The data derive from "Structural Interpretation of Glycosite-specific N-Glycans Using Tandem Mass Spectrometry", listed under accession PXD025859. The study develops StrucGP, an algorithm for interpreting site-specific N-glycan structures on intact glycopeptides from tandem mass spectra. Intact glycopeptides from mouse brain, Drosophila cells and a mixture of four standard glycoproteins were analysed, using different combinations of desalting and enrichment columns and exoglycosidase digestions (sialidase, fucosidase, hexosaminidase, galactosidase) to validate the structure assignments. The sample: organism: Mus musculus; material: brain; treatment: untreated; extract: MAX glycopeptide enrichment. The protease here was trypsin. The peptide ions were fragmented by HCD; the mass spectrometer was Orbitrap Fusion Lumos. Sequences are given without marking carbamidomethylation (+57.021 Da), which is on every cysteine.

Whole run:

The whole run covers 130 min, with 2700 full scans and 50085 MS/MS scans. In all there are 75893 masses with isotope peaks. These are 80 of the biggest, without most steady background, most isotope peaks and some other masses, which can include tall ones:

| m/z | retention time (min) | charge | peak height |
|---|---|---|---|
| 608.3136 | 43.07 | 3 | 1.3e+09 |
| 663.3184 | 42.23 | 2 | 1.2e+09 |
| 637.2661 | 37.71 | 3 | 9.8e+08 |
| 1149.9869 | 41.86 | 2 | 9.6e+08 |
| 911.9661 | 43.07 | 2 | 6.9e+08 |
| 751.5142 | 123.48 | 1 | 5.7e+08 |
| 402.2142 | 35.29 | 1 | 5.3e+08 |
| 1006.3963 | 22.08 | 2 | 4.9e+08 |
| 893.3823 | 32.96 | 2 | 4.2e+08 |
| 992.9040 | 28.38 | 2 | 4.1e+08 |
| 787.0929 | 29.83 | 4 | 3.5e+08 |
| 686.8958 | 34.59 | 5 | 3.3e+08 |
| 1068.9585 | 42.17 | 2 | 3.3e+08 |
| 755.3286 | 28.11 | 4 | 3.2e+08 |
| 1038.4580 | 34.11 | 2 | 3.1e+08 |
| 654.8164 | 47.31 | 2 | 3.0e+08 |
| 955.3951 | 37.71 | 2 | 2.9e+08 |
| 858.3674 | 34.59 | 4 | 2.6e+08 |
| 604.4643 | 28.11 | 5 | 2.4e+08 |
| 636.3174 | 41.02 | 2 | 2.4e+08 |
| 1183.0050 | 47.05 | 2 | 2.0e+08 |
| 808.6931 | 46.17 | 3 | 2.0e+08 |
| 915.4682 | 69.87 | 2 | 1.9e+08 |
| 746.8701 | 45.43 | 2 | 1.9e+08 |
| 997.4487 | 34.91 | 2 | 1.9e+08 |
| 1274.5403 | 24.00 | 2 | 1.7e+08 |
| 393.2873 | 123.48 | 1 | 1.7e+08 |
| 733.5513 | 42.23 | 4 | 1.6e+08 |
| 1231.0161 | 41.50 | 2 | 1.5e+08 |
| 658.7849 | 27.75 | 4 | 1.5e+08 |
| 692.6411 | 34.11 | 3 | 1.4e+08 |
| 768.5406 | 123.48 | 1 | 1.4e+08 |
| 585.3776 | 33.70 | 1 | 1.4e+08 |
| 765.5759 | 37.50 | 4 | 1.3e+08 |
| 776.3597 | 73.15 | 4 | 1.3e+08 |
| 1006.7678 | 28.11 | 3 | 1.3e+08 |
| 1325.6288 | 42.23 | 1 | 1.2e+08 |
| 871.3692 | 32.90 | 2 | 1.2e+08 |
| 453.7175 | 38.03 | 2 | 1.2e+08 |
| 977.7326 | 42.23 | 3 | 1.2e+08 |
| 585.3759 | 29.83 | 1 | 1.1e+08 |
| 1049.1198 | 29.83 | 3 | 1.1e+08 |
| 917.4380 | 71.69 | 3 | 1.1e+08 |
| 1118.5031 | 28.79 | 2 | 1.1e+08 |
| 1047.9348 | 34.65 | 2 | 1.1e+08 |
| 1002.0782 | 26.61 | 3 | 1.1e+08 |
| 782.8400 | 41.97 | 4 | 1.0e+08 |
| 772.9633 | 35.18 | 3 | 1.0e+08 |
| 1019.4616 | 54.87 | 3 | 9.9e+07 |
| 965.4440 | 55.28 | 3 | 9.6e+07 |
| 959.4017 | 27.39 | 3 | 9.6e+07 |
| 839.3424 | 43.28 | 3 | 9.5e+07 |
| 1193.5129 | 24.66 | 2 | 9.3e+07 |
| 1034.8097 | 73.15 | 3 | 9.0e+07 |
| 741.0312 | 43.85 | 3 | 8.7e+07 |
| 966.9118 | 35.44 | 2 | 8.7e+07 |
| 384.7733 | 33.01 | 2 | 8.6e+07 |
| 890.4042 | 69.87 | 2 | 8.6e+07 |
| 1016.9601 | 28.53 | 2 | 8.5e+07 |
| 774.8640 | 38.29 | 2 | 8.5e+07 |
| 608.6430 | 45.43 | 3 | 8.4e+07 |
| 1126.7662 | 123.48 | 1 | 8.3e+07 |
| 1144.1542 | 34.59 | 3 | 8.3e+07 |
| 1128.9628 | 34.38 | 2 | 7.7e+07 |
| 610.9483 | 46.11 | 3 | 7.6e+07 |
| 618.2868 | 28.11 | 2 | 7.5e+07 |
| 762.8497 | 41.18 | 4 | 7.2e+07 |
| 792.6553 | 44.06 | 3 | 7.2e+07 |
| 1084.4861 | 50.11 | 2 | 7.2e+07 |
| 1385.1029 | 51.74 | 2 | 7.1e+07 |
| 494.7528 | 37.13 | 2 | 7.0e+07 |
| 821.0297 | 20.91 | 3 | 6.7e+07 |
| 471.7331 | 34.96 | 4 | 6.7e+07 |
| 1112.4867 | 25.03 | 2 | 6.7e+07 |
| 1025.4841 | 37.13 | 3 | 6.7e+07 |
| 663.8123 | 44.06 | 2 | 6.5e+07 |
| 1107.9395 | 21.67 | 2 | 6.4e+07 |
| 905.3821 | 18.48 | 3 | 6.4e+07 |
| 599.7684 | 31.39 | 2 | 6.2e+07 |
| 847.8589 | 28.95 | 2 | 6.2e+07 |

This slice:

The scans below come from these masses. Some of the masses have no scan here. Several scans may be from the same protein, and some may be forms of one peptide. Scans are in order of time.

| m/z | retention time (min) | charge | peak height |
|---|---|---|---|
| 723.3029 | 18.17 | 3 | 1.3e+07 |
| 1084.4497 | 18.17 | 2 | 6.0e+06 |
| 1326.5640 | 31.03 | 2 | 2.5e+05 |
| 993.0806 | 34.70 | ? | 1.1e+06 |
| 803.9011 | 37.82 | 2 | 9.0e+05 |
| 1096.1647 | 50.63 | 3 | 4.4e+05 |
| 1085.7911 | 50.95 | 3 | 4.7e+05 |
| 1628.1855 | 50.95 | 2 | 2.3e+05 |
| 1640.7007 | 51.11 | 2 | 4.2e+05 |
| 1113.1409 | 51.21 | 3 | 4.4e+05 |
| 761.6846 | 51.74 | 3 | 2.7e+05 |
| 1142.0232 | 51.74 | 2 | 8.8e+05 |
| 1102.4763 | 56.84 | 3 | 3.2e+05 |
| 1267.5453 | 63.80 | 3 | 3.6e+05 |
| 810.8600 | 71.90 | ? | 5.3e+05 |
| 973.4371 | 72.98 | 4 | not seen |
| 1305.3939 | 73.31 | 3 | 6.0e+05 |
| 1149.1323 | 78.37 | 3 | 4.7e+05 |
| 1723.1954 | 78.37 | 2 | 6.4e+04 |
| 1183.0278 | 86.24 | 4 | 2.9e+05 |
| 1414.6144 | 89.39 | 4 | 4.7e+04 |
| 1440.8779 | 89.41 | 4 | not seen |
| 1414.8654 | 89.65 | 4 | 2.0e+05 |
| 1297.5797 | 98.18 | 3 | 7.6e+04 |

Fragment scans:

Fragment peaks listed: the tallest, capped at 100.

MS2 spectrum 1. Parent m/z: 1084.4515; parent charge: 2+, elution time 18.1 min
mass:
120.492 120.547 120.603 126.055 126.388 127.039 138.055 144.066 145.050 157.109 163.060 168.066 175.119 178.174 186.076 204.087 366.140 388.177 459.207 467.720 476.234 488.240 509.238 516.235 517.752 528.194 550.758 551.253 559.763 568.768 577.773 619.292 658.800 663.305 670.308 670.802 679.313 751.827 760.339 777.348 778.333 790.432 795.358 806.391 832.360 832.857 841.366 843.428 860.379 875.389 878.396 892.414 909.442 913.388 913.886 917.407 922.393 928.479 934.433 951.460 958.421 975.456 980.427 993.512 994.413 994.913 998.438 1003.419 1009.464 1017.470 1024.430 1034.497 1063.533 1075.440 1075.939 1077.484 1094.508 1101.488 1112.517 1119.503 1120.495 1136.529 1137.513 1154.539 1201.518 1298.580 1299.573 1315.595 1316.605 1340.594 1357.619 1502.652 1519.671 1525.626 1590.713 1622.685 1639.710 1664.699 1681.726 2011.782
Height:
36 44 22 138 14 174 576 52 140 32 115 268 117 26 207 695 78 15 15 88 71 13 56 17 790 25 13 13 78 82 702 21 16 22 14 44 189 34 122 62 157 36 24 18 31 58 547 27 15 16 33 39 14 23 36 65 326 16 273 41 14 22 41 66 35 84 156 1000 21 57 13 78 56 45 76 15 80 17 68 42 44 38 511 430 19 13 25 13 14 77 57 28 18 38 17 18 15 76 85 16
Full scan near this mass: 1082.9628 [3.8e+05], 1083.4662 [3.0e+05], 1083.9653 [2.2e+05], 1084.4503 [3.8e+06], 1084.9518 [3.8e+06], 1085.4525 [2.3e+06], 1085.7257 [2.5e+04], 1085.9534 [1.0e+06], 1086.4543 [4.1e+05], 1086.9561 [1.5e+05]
Interpretation: RACQFNR, glycosylated (about 1216 Da of glycan, composition uncertain) (90%)
Ions assigned: 175.119 -> y1 | 795.358 -> y6 | 388.177 -> b3 | 516.235 -> b4 | 663.305 -> b5 | 777.348 -> b6 | 157.109 -> y1-H2O | 778.333 -> y6-NH3 | 488.240 -> a4 | 138.055 -> HexNAc fragment oxonium | 144.066 -> HexNAc fragment oxonium | 168.066 -> HexNAc-2H2O oxonium | 186.076 -> HexNAc-H2O oxonium | 204.087 -> HexNAc oxonium | 366.140 -> HexHexNAc oxonium | 476.234 -> Y0^2+ | 528.194 -> Hex2HexNAc oxonium | 577.773 -> Y1^2+ | 679.313 -> Y2^2+ | 760.339 -> Y3^2+ | 841.366 -> Y4^2+ | 922.393 -> Y5^2+ | 951.460 -> Y0 | 1154.539 -> Y1 | 1357.619 -> Y2 | 1519.671 -> Y3 | 1681.726 -> Y4

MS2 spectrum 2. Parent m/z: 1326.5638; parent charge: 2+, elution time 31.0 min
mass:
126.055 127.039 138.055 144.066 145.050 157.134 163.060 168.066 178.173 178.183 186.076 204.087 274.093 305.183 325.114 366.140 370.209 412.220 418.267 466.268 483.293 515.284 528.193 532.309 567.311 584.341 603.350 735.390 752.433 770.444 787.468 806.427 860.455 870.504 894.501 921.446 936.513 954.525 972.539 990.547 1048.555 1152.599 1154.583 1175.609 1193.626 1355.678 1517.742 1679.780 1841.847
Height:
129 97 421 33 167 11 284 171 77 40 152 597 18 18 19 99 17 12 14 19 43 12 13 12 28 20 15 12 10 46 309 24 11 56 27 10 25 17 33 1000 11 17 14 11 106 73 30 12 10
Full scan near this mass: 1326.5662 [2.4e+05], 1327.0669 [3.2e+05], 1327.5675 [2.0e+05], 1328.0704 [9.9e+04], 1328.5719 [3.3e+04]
Interpretation: RVN(+1864.63)LTGK (90%)
Ions assigned: 305.183 -> y3 | 418.267 -> y4 | 532.309 -> y5 | 584.341 -> b5 | 515.284 -> y5-NH3 | 466.268 -> b4-NH3 | 138.055 -> HexNAc fragment oxonium | 144.066 -> HexNAc fragment oxonium | 168.066 -> HexNAc-2H2O oxonium | 186.076 -> HexNAc-H2O oxonium | 204.087 -> HexNAc oxonium | 366.140 -> HexHexNAc oxonium | 528.193 -> Hex2HexNAc oxonium | 787.468 -> Y0 | 990.547 -> Y1 | 1193.626 -> Y2 | 1355.678 -> Y3 | 1517.742 -> Y4 | 1679.780 -> Y5

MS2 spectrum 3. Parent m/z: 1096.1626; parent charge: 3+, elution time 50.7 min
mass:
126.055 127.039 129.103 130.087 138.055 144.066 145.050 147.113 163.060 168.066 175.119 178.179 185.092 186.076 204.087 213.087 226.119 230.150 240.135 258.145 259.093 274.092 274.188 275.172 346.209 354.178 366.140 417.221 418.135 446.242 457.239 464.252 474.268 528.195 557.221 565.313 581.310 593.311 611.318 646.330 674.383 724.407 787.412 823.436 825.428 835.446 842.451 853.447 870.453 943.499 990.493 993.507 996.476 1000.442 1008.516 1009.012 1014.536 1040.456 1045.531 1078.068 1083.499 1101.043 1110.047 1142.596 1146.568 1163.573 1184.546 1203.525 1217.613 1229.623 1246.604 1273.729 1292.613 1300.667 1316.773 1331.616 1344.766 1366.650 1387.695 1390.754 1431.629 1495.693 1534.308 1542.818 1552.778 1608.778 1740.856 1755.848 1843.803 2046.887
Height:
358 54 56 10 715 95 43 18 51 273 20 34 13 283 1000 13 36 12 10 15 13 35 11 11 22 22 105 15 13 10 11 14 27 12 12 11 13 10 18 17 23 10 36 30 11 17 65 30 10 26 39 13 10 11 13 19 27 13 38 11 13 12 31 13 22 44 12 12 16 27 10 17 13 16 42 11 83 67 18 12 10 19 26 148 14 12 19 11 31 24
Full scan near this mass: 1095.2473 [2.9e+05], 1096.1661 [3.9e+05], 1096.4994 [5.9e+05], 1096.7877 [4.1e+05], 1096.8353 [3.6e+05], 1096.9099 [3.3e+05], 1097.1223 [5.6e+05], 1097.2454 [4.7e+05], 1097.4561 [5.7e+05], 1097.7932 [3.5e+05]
Interpretation: no peptide assigned

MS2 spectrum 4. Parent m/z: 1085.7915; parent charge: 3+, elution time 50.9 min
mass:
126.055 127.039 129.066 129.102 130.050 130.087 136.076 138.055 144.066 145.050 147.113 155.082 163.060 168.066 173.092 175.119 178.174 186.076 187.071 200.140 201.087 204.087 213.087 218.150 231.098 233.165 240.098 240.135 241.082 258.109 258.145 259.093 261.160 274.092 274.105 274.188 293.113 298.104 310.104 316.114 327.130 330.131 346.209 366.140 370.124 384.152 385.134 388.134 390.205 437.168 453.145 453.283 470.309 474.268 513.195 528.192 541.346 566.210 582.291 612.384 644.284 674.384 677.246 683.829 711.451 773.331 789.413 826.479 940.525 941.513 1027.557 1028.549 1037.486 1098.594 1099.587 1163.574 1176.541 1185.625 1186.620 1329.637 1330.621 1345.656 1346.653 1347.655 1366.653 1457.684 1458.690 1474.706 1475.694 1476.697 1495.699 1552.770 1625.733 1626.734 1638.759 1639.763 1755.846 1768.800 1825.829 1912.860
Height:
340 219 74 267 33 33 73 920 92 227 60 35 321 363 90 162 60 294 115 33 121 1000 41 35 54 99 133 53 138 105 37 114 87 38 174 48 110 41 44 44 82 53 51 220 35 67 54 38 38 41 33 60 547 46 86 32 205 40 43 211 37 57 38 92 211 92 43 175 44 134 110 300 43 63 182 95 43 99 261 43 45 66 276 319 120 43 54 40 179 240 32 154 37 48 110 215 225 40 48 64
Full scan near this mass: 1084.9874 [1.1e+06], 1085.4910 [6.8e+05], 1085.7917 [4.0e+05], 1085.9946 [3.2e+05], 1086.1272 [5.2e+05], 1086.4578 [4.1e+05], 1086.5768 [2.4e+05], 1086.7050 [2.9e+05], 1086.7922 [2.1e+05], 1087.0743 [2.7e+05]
Interpretation: FLEPYN(+1702.58)DSIQAQK (90%)
Ions assigned: 147.113 -> y1 | 346.209 -> y3 | 474.268 -> y4 | 674.384 -> y6 | 789.413 -> y7 | 1163.574 -> y10 | 582.291 -> y10^2+ | 261.160 -> b2 | 390.205 -> b3 | 129.102 -> y1-H2O | 130.087 -> y1-NH3 | 258.145 -> y2-NH3 | 233.165 -> a2 | 138.055 -> HexNAc fragment oxonium | 144.066 -> HexNAc fragment oxonium | 168.066 -> HexNAc-2H2O oxonium | 186.076 -> HexNAc-H2O oxonium | 204.087 -> HexNAc oxonium | 366.140 -> HexHexNAc oxonium | 528.192 -> Hex2HexNAc oxonium | 1552.770 -> Y0 | 1755.846 -> Y1 | 136.076 -> imm Y

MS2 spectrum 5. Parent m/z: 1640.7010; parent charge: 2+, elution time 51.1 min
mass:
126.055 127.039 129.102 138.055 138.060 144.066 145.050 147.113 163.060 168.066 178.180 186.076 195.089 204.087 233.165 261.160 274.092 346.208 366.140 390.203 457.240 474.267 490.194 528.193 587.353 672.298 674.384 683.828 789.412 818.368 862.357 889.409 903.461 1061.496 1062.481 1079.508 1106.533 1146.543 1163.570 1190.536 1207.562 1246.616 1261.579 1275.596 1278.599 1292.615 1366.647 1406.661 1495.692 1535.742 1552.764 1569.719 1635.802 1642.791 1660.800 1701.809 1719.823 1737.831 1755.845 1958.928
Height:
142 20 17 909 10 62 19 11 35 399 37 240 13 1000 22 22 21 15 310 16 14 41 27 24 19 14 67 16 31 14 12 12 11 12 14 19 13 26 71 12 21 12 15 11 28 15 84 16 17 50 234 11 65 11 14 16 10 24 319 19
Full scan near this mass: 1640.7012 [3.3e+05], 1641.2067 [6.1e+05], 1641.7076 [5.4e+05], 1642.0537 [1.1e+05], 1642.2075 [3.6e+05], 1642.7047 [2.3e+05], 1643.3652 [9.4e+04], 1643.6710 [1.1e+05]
Interpretation: FLEPYNDSIQAQK with an N-glycan of about 1728 Da, composition not settled (90%)
Ions assigned: 147.113 -> y1 | 346.208 -> y3 | 474.267 -> y4 | 587.353 -> y5 | 674.384 -> y6 | 789.412 -> y7 | 903.461 -> y8 | 1163.570 -> y10 | 1292.615 -> y11 | 261.160 -> b2 | 390.203 -> b3 | 1079.508 -> b9 | 1207.562 -> b10 | 1278.599 -> b11 | 1406.661 -> b12 | 129.102 -> y1-H2O | 457.240 -> y4-NH3 | 1146.543 -> y10-NH3 | 1275.596 -> y11-NH3 | 862.357 -> b7-NH3 | 1061.496 -> b9-H2O | 1062.481 -> b9-NH3 | 1190.536 -> b10-NH3 | 1261.579 -> b11-NH3 | 233.165 -> a2 | 138.055 -> HexNAc fragment oxonium | 144.066 -> HexNAc fragment oxonium | 168.066 -> HexNAc-2H2O oxonium | 186.076 -> HexNAc-H2O oxonium | 204.087 -> HexNAc oxonium | 366.140 -> HexHexNAc oxonium | 528.193 -> Hex2HexNAc oxonium | 1552.764 -> Y0 | 1755.845 -> Y1 | 1958.928 -> Y2 | 490.194 -> internal PYND

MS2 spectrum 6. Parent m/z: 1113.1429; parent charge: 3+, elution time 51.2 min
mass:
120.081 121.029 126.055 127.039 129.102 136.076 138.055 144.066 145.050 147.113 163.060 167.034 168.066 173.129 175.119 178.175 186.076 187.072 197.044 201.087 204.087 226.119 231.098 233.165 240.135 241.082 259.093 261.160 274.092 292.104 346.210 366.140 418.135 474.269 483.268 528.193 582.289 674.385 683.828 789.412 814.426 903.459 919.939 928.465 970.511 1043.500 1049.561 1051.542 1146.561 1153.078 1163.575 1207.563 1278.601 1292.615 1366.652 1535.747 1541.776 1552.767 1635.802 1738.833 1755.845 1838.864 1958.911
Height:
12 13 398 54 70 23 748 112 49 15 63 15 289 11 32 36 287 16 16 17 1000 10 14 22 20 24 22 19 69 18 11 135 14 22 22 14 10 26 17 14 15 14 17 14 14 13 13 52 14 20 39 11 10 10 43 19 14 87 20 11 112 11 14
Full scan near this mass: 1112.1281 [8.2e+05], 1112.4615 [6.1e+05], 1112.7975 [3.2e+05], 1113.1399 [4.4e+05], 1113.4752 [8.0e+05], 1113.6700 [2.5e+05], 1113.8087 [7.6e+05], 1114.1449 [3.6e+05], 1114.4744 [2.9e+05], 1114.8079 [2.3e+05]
Interpretation: FLEPYNDSIQAQK, glycosylated (about 1785 Da of glycan, composition uncertain) (90%)
Ions assigned: 147.113 -> y1 | 346.210 -> y3 | 474.269 -> y4 | 674.385 -> y6 | 789.412 -> y7 | 903.459 -> y8 | 1163.575 -> y10 | 582.289 -> y10^2+ | 1292.615 -> y11 | 261.160 -> b2 | 1207.563 -> b10 | 1278.601 -> b11 | 129.102 -> y1-H2O | 233.165 -> a2 | 138.055 -> HexNAc fragment oxonium | 144.066 -> HexNAc fragment oxonium | 168.066 -> HexNAc-2H2O oxonium | 186.076 -> HexNAc-H2O oxonium | 204.087 -> HexNAc oxonium | 366.140 -> HexHexNAc oxonium | 528.193 -> Hex2HexNAc oxonium | 1552.767 -> Y0 | 1755.845 -> Y1 | 1958.911 -> Y2 | 120.081 -> imm F | 136.076 -> imm Y

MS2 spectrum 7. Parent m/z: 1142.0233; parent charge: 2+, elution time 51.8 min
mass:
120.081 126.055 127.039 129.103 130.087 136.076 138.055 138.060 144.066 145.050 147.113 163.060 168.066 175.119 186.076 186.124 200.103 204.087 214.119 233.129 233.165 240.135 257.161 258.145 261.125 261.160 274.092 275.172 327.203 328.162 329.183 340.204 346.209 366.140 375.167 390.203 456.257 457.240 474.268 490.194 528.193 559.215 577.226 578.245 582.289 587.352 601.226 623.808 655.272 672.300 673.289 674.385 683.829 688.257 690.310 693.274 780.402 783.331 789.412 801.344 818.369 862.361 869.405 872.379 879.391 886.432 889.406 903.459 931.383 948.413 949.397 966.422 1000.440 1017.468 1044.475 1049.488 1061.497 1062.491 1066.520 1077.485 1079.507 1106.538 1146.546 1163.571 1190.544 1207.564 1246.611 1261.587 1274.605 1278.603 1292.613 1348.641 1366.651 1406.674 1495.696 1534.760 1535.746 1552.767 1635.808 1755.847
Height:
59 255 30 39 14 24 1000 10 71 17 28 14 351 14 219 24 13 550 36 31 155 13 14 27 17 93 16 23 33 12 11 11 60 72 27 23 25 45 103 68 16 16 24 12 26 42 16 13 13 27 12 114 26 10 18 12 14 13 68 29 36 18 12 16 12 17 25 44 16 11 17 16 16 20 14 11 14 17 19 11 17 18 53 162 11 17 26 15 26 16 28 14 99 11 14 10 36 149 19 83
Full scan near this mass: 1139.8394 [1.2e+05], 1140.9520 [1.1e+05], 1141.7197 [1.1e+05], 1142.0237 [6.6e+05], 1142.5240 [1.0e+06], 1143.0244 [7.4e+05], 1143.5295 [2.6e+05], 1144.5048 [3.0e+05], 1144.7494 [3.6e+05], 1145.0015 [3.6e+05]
Interpretation: FLEPYN(+730.26)DSIQAQK (90%)
Ions assigned: 147.113 -> y1 | 275.172 -> y2 | 346.209 -> y3 | 474.268 -> y4 | 587.352 -> y5 | 674.385 -> y6 | 789.412 -> y7 | 903.459 -> y8 | 1066.520 -> y9 | 1163.571 -> y10 | 582.289 -> y10^2+ | 1292.613 -> y11 | 261.160 -> b2 | 390.203 -> b3 | 879.391 -> b7 | 966.422 -> b8 | 1079.507 -> b9 | 1207.564 -> b10 | 1278.603 -> b11 | 1406.674 -> b12 | 129.103 -> y1-H2O | 130.087 -> y1-NH3 | 257.161 -> y2-H2O | 258.145 -> y2-NH3 | 329.183 -> y3-NH3 | 456.257 -> y4-H2O | 457.240 -> y4-NH3 | 886.432 -> y8-NH3 | 1049.488 -> y9-NH3 | 1146.546 -> y10-NH3 | 1274.605 -> y11-H2O | 862.361 -> b7-NH3 | 948.413 -> b8-H2O | 949.397 -> b8-NH3 | 1061.497 -> b9-H2O | 1190.544 -> b10-NH3 | 1261.587 -> b11-NH3 | 233.165 -> a2 | 138.055 -> HexNAc fragment oxonium | 144.066 -> HexNAc fragment oxonium | 168.066 -> HexNAc-2H2O oxonium | 186.076 -> HexNAc-H2O oxonium | 204.087 -> HexNAc oxonium | 366.140 -> HexHexNAc oxonium | 528.193 -> Hex2HexNAc oxonium | 1552.767 -> Y0 | 1755.847 -> Y1 | 200.103 -> internal QA | 233.129 -> internal PY-CO | 261.125 -> internal PY | 328.162 -> internal QAQ | 375.167 -> internal PYN | 490.194 -> internal PYND | 577.226 -> internal PYNDS | 690.310 -> internal PYNDSI | 120.081 -> imm F | 136.076 -> imm Y | 1062.491 -> b9-H2O iso1

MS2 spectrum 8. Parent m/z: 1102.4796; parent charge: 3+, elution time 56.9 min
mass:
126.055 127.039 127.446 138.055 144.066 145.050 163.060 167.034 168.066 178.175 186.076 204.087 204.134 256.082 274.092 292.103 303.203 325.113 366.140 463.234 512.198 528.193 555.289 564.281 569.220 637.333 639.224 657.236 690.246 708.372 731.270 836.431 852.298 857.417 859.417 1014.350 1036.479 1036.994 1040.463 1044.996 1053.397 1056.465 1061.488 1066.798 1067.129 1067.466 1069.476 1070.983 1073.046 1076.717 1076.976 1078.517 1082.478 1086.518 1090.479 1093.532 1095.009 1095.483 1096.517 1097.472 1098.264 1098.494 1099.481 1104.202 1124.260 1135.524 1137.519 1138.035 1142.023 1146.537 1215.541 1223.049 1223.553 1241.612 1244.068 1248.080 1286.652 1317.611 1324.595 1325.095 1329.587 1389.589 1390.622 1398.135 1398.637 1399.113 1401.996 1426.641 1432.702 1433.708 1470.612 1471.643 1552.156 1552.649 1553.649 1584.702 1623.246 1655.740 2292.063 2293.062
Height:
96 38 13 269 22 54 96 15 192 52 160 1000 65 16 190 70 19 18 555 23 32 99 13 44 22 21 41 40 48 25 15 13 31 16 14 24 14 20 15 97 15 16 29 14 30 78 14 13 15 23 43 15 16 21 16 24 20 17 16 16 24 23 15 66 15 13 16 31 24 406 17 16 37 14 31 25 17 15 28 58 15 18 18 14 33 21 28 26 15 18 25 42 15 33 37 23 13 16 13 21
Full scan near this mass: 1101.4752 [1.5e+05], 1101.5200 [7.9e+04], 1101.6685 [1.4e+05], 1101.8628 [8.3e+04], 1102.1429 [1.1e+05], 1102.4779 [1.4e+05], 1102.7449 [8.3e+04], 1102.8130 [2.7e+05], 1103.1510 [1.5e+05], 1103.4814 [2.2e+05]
Interpretation: VINFYAGANQSM(+15.99)NVTCVGK carrying about 1216 Da of N-glycan of unsettled composition (90%)
Ions assigned: 204.134 -> y2 | 303.203 -> y3 | 463.234 -> y4 | 564.281 -> y5 | 1324.595 -> y12 | 637.333 -> b5 | 708.372 -> b6 | 836.431 -> b8 | 1426.641 -> b13 | 138.055 -> HexNAc fragment oxonium | 144.066 -> HexNAc fragment oxonium | 168.066 -> HexNAc-2H2O oxonium | 186.076 -> HexNAc-H2O oxonium | 204.087 -> HexNAc oxonium | 366.140 -> HexHexNAc oxonium | 528.193 -> Hex2HexNAc oxonium | 1044.996 -> Y0^2+ | 1146.537 -> Y1^2+ | 1248.080 -> Y2^2+ | 2292.063 -> Y1 | 2293.062 -> Y1 iso1

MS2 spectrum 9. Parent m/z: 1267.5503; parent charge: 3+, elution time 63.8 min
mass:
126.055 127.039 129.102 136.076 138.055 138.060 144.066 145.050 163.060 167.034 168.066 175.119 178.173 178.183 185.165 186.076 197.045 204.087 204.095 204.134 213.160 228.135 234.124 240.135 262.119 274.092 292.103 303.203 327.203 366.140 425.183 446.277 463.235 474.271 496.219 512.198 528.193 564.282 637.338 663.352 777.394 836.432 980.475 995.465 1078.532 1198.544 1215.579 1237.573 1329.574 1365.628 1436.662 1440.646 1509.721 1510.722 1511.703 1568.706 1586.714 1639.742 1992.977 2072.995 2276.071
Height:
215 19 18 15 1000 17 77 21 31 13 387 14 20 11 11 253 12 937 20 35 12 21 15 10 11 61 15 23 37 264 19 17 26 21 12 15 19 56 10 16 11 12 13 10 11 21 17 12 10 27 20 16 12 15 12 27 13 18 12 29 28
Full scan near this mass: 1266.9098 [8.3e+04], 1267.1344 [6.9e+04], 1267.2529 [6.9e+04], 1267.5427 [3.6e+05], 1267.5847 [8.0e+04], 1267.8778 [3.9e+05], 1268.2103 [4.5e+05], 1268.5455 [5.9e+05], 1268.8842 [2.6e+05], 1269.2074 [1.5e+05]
Interpretation: VINFYAGANQSMNVTCVGK plus an N-glycan near 1728 Da; its composition is open (90%)
Ions assigned: 204.134 -> y2 | 303.203 -> y3 | 463.235 -> y4 | 564.282 -> y5 | 663.352 -> y6 | 777.394 -> y7 | 995.465 -> y9 | 1237.573 -> y11 | 1365.628 -> y13 | 1436.662 -> y14 | 213.160 -> b2 | 327.203 -> b3 | 474.271 -> b4 | 637.338 -> b5 | 836.432 -> b8 | 1078.532 -> b10 | 1509.721 -> b14 | 129.102 -> y1-H2O | 185.165 -> a2 | 446.277 -> a4 | 138.055 -> HexNAc fragment oxonium | 144.066 -> HexNAc fragment oxonium | 168.066 -> HexNAc-2H2O oxonium | 186.076 -> HexNAc-H2O oxonium | 204.087 -> HexNAc oxonium | 366.140 -> HexHexNAc oxonium | 512.198 -> HexHexNAcFuc oxonium | 528.193 -> Hex2HexNAc oxonium | 2072.995 -> Y0 | 2276.071 -> Y1 | 228.135 -> internal IN | 234.124 -> internal NF-CO | 262.119 -> internal NF | 425.183 -> internal NFY | 496.219 -> internal NFYA | 136.076 -> imm Y | 1510.722 -> b14 iso1

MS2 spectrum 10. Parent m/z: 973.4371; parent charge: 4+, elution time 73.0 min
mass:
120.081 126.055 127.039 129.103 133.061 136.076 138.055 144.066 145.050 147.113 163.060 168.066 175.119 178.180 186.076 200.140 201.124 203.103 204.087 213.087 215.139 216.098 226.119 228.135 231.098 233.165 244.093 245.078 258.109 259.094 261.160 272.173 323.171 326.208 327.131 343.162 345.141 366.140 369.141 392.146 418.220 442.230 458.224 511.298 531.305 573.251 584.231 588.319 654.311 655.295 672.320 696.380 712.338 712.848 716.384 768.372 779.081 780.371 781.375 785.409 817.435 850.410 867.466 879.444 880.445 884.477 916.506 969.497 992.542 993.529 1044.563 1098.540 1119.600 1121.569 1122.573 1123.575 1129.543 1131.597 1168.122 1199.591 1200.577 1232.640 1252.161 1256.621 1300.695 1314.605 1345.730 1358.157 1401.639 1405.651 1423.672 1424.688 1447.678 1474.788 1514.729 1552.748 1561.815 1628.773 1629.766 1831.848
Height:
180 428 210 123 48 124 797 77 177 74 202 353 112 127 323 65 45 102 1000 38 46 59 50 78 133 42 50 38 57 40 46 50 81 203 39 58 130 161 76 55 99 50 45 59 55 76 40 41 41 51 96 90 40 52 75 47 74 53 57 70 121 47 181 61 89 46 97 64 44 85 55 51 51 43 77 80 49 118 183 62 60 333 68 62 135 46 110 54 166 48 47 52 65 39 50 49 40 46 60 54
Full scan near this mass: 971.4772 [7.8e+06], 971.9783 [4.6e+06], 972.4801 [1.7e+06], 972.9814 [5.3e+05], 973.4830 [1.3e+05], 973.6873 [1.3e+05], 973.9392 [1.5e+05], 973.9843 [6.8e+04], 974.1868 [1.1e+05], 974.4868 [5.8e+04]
Interpretation: TENLDVIVN(+1378.48)ISDTESWGQHVQK (90%)
Ions assigned: 147.113 -> y1 | 511.298 -> y4 | 696.380 -> y6 | 969.497 -> y8 | 1098.540 -> y9 | 1199.591 -> y10 | 1314.605 -> y11 | 1401.639 -> y12 | 1514.729 -> y13 | 1628.773 -> y14 | 231.098 -> b2 | 345.141 -> b3 | 458.224 -> b4 | 573.251 -> b5 | 672.320 -> b6 | 785.409 -> b7 | 884.477 -> b8 | 129.103 -> y1-H2O | 213.087 -> b2-H2O | 327.131 -> b3-H2O | 654.311 -> b6-H2O | 655.295 -> b6-NH3 | 768.372 -> b7-NH3 | 203.103 -> a2 | 138.055 -> HexNAc fragment oxonium | 144.066 -> HexNAc fragment oxonium | 168.066 -> HexNAc-2H2O oxonium | 186.076 -> HexNAc-H2O oxonium | 204.087 -> HexNAc oxonium | 366.140 -> HexHexNAc oxonium | 1256.621 -> Y0^2+ | 1358.157 -> Y1^2+ | 200.140 -> internal NL-CO | 201.124 -> internal IS | 216.098 -> internal EN-CO | 228.135 -> internal NL | 244.093 -> internal EN | 343.162 -> internal NLD | 442.230 -> internal NLDV | 1629.766 -> y14 iso1

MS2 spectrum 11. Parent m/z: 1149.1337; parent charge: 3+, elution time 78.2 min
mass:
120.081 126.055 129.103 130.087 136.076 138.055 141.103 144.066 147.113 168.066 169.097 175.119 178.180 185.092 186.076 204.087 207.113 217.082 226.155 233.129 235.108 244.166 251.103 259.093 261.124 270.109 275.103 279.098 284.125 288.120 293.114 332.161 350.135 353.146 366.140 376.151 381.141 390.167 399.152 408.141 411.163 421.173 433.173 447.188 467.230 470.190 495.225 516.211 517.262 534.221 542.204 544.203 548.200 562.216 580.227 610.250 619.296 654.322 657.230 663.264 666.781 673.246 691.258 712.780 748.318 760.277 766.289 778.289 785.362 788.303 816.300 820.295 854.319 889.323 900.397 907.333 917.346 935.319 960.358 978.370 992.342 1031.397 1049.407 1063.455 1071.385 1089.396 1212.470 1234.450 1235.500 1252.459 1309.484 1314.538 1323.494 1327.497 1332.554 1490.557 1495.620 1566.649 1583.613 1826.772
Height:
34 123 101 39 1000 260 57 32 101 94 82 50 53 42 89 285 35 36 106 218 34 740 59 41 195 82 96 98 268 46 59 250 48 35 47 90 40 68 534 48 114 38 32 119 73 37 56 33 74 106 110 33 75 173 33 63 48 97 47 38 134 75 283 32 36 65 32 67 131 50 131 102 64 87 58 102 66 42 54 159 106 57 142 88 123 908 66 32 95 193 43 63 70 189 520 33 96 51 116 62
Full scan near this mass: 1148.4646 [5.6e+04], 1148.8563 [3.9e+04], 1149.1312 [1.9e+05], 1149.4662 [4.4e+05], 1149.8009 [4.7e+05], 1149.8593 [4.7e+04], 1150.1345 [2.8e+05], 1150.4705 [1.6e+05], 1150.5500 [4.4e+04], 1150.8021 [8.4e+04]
Interpretation: (+42.01)-SYPADDYESEAAYDPYAYPGDYDMHTGDPK (99%)
Ions assigned: 147.113 -> y1 | 244.166 -> y2 | 517.262 -> y5 | 654.322 -> y6 | 785.362 -> y7 | 900.397 -> y8 | 1063.455 -> y9 | 1235.500 -> y11 | 1332.554 -> y12 | 666.781 -> y12^2+ | 1495.620 -> y13 | 748.318 -> y13^2+ | 1566.649 -> y14 | 1826.772 -> y16 | 293.114 -> b2 | 390.167 -> b3 | 691.258 -> b6 | 854.319 -> b7 | 129.103 -> y1-H2O | 130.087 -> y1-NH3 | 226.155 -> y2-H2O | 1314.538 -> y12-H2O | 275.103 -> b2-H2O | 673.246 -> b6-H2O | 1252.459 -> b11-H2O | 1323.494 -> b12-H2O | 663.264 -> a6 | 270.109 -> internal PGD | 284.125 -> internal PAD | 288.120 -> internal SEA | 332.161 -> internal YPA | 350.135 -> internal AYD | 376.151 -> internal YDP | 399.152 -> internal PADD | 408.141 -> internal DYE | 411.163 -> internal HTGD | 421.173 -> internal AAYD | 433.173 -> internal YPGD | 447.188 -> internal YPAD | 495.225 -> internal PYAY | 548.200 -> internal PGDYD | 562.216 -> internal PADDY | 136.076 -> imm Y

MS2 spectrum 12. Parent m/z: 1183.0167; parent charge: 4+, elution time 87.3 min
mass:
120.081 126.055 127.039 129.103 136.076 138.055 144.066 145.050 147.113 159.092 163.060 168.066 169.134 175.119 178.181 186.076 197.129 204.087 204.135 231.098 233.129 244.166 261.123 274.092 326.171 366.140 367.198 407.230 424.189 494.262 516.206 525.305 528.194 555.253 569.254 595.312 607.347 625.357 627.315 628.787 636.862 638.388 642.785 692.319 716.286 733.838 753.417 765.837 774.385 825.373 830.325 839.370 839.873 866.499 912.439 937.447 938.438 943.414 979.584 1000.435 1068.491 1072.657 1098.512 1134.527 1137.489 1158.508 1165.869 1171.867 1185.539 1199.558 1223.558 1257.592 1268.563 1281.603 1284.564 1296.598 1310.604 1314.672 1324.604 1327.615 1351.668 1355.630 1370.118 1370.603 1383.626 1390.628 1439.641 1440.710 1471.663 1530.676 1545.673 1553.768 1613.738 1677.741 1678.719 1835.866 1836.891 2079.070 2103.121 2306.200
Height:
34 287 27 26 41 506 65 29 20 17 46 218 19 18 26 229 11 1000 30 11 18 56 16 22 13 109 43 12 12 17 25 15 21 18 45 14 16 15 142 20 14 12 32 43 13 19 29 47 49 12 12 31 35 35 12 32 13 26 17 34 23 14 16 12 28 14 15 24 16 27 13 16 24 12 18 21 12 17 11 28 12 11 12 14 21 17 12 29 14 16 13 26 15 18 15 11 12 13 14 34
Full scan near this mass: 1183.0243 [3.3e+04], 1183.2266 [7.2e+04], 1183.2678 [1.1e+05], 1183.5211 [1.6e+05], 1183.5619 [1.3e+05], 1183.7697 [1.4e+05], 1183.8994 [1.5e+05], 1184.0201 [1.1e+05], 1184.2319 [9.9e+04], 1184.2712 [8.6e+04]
Interpretation: unknown

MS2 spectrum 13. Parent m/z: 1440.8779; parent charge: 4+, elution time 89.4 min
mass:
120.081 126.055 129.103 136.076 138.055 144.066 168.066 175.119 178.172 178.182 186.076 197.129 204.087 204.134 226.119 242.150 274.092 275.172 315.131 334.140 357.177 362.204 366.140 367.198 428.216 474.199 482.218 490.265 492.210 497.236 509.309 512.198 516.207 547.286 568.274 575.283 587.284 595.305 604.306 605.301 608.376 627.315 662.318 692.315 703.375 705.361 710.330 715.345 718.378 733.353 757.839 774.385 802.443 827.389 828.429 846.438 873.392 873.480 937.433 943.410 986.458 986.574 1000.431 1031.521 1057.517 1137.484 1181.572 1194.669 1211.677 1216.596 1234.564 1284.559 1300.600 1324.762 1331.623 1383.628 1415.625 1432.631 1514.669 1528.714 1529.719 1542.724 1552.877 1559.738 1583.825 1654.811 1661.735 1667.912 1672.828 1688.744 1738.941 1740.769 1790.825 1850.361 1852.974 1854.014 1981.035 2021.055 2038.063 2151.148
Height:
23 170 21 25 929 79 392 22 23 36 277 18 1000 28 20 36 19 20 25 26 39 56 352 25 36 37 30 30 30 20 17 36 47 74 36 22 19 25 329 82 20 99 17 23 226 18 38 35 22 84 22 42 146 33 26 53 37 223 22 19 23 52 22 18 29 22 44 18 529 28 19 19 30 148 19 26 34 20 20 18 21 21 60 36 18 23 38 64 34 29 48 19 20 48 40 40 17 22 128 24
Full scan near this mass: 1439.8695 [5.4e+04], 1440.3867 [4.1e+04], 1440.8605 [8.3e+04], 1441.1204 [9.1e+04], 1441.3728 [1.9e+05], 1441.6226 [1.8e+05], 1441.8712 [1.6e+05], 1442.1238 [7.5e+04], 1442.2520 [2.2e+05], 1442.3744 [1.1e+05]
Interpretation: unknown

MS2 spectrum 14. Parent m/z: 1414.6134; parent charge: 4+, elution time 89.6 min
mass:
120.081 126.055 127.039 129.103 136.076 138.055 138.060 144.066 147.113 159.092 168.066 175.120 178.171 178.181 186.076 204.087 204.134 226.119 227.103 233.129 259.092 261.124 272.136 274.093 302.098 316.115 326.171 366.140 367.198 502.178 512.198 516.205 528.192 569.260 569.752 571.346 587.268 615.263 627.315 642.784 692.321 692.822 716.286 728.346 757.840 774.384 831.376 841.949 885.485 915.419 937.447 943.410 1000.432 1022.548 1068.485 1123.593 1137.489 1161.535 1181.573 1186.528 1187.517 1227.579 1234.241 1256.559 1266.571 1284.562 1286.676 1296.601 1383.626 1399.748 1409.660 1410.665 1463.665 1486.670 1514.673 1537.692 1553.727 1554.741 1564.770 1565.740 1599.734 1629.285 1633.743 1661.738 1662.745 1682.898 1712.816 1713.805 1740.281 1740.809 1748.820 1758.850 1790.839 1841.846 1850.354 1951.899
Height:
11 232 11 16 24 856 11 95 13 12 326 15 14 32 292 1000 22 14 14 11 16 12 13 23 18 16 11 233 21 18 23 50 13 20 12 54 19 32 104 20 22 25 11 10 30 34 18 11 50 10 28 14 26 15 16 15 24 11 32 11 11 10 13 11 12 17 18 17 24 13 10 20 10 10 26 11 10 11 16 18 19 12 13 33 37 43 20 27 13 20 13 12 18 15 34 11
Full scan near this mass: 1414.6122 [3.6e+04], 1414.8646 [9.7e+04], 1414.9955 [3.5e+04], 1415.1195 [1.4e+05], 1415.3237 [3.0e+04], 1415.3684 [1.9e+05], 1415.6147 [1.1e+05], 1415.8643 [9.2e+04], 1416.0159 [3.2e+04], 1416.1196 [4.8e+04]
Interpretation: RDEDAENLGHFVMFPANGSIDLMYFPYYGK plus an N-glycan near 2159 Da; its composition is open (90%)
Ions assigned: 147.113 -> y1 | 204.134 -> y2 | 367.198 -> y3 | 627.315 -> y5 | 774.384 -> y6 | 937.447 -> y7 | 1068.485 -> y8 | 1181.573 -> y9 | 1296.601 -> y10 | 1553.727 -> y13 | 272.136 -> b2 | 516.205 -> b4 | 716.286 -> b6 | 943.410 -> b8 | 1000.432 -> b9 | 1137.489 -> b10 | 1284.562 -> b11 | 642.784 -> b11^2+ | 1383.626 -> b12 | 692.321 -> b12^2+ | 1514.673 -> b13 | 757.840 -> b13^2+ | 1661.738 -> b14 | 831.376 -> b14^2+ | 915.419 -> b16^2+ | 129.103 -> y1-H2O | 1256.559 -> a11 | 1486.670 -> a13 | 1633.743 -> a14 | 138.055 -> HexNAc fragment oxonium | 144.066 -> HexNAc fragment oxonium | 168.066 -> HexNAc-2H2O oxonium | 186.076 -> HexNAc-H2O oxonium | 204.087 -> HexNAc oxonium | 366.140 -> HexHexNAc oxonium | 512.198 -> HexHexNAcFuc oxonium | 528.192 -> Hex2HexNAc oxonium | 1748.820 -> Y0^2+ | 1850.354 -> Y1^2+ | 1951.899 -> Y2^2+ | 233.129 -> internal PY-CO | 261.124 -> internal PY | 316.115 -> internal EDA | 120.081 -> imm F | 136.076 -> imm Y | 692.822 -> b12^2+ iso1 | 1554.741 -> y13 iso1 | 1662.745 -> b14 iso1

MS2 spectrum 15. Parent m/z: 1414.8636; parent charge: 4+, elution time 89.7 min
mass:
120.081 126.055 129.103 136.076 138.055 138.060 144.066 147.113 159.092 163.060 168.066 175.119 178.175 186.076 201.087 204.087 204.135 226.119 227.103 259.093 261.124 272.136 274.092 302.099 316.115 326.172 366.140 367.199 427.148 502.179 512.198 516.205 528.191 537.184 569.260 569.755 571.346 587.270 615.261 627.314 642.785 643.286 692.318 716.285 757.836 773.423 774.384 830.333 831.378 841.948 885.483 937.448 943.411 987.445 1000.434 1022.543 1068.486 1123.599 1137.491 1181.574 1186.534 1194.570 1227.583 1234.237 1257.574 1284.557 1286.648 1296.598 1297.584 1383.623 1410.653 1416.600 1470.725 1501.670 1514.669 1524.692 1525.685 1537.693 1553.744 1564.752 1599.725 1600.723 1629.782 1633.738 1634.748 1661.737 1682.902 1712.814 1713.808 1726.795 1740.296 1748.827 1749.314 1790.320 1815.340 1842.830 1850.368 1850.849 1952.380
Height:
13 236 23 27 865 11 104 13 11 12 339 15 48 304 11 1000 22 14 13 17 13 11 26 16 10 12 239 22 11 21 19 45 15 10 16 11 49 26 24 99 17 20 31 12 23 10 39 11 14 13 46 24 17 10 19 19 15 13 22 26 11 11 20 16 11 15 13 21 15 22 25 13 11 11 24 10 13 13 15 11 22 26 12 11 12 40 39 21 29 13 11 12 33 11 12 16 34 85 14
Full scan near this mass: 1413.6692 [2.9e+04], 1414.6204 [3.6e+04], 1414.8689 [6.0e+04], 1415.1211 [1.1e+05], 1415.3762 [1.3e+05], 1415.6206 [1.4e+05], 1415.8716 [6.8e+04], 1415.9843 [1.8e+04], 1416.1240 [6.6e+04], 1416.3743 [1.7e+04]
Interpretation: no confident match

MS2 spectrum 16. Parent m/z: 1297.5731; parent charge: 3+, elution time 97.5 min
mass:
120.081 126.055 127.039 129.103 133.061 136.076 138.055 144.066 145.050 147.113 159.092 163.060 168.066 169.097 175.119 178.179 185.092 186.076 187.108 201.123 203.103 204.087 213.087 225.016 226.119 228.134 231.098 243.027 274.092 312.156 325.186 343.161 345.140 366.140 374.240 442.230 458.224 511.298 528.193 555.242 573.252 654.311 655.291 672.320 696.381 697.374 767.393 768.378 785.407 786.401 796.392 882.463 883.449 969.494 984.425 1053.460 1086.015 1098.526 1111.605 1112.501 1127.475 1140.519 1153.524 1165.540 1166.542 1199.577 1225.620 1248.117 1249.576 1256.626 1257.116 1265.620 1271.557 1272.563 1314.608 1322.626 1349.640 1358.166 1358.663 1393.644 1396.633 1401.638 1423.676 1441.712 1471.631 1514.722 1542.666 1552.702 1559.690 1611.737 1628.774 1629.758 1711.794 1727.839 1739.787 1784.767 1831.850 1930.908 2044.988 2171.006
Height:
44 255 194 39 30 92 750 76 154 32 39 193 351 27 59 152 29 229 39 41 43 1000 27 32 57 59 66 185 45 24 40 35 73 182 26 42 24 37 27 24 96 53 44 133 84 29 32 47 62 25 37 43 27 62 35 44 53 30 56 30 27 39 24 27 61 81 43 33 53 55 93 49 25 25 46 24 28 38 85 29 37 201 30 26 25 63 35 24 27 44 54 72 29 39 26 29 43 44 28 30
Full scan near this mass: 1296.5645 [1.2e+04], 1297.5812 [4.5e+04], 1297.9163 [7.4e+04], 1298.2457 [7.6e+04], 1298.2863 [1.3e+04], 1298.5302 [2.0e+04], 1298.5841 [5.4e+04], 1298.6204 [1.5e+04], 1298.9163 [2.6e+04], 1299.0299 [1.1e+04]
Interpretation: TENLDVIVNISDTESWGQHVQK plus an N-glycan near 1378 Da; its composition is open (90%)
Ions assigned: 147.113 -> y1 | 374.240 -> y3 | 511.298 -> y4 | 696.381 -> y6 | 882.463 -> y7 | 969.494 -> y8 | 1098.526 -> y9 | 1199.577 -> y10 | 1314.608 -> y11 | 1401.638 -> y12 | 1514.722 -> y13 | 1628.774 -> y14 | 1727.839 -> y15 | 231.098 -> b2 | 345.140 -> b3 | 458.224 -> b4 | 573.252 -> b5 | 672.320 -> b6 | 785.407 -> b7 | 1111.605 -> b10 | 129.103 -> y1-H2O | 1611.737 -> y14-NH3 | 213.087 -> b2-H2O | 555.242 -> b5-H2O | 654.311 -> b6-H2O | 655.291 -> b6-NH3 | 767.393 -> b7-H2O | 768.378 -> b7-NH3 | 203.103 -> a2 | 138.055 -> HexNAc fragment oxonium | 144.066 -> HexNAc fragment oxonium | 168.066 -> HexNAc-2H2O oxonium | 186.076 -> HexNAc-H2O oxonium | 204.087 -> HexNAc oxonium | 366.140 -> HexHexNAc oxonium | 528.193 -> Hex2HexNAc oxonium | 1256.626 -> Y0^2+ | 1358.166 -> Y1^2+ | 201.123 -> internal IS | 228.134 -> internal NL | 343.161 -> internal NLD | 442.230 -> internal NLDV | 159.092 -> imm W | 1358.663 -> Y1^2+ iso1

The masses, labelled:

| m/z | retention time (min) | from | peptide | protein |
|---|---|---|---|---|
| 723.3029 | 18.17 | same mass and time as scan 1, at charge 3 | RACQFNR, glycosylated (about 1216 Da of glycan, composition uncertain) | Atp1b2 |
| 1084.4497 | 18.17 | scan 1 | RACQFNR with an N-glycan of about 1216 Da, composition not settled | Atp1b2 |
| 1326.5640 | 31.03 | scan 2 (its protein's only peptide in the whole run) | RVN(+1864.63)LTGK | HLCS (rests on one peptide) |
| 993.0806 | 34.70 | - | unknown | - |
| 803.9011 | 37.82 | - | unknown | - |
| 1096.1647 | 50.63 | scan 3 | unknown | - |
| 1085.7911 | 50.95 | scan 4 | FLEPYN(+1702.58)DSIQAQK | Atp1b2 |
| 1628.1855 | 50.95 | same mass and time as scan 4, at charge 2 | FLEPYN(+1702.58)DSIQAQK | Atp1b2 |
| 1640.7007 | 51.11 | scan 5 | FLEPYNDSIQAQK with an N-glycan of about 1728 Da, composition not settled | Atp1b2 |
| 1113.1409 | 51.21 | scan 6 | FLEPYNDSIQAQK carrying about 1785 Da of N-glycan of unsettled composition | Atp1b2 |
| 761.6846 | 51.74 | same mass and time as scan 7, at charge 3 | FLEPYN(+730.26)DSIQAQK | Atp1b2 |
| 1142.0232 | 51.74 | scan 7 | FLEPYN(+730.26)DSIQAQK | Atp1b2 |
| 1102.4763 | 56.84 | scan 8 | VINFYAGANQSM(+15.99)NVTCVGK plus an N-glycan near 1216 Da; its composition is open | Atp1b2 |
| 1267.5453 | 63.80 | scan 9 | VINFYAGANQSMNVTCVGK with an N-glycan of about 1728 Da, composition not settled | Atp1b2 |
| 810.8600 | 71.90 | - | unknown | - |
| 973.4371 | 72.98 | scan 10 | TENLDVIVN(+1378.48)ISDTESWGQHVQK | Atp1b2 |
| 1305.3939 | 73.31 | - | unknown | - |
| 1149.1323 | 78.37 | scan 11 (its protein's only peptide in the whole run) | (+42.01)-SYPADDYESEAAYDPYAYPGDYDMHTGDPK | Eif3l (rests on one peptide) |
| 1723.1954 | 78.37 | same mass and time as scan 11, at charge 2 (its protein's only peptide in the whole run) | (+42.01)-SYPADDYESEAAYDPYAYPGDYDMHTGDPK | Eif3l (rests on one peptide) |
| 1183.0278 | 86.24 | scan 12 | unknown | - |
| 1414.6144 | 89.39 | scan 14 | RDEDAENLGHFVMFPANGSIDLMYFPYYGK with an N-glycan of about 2159 Da, composition not settled | Atp1b2 |
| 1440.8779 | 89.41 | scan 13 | unknown | - |
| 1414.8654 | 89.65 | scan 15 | unknown | - |
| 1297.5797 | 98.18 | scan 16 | TENLDVIVNISDTESWGQHVQK, glycosylated (about 1378 Da of glycan, composition uncertain) | Atp1b2 |

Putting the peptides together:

- Scans 1, 4, 5, 6, 7, 8, 9, 10, 14 and 16: 5 peptides of Sodium/potassium-transporting ATPase subunit beta-2 (Atp1b2, P14231). These scans cover residues 88-109, 113-125, 148-154 and 185-233 of its 290 residues.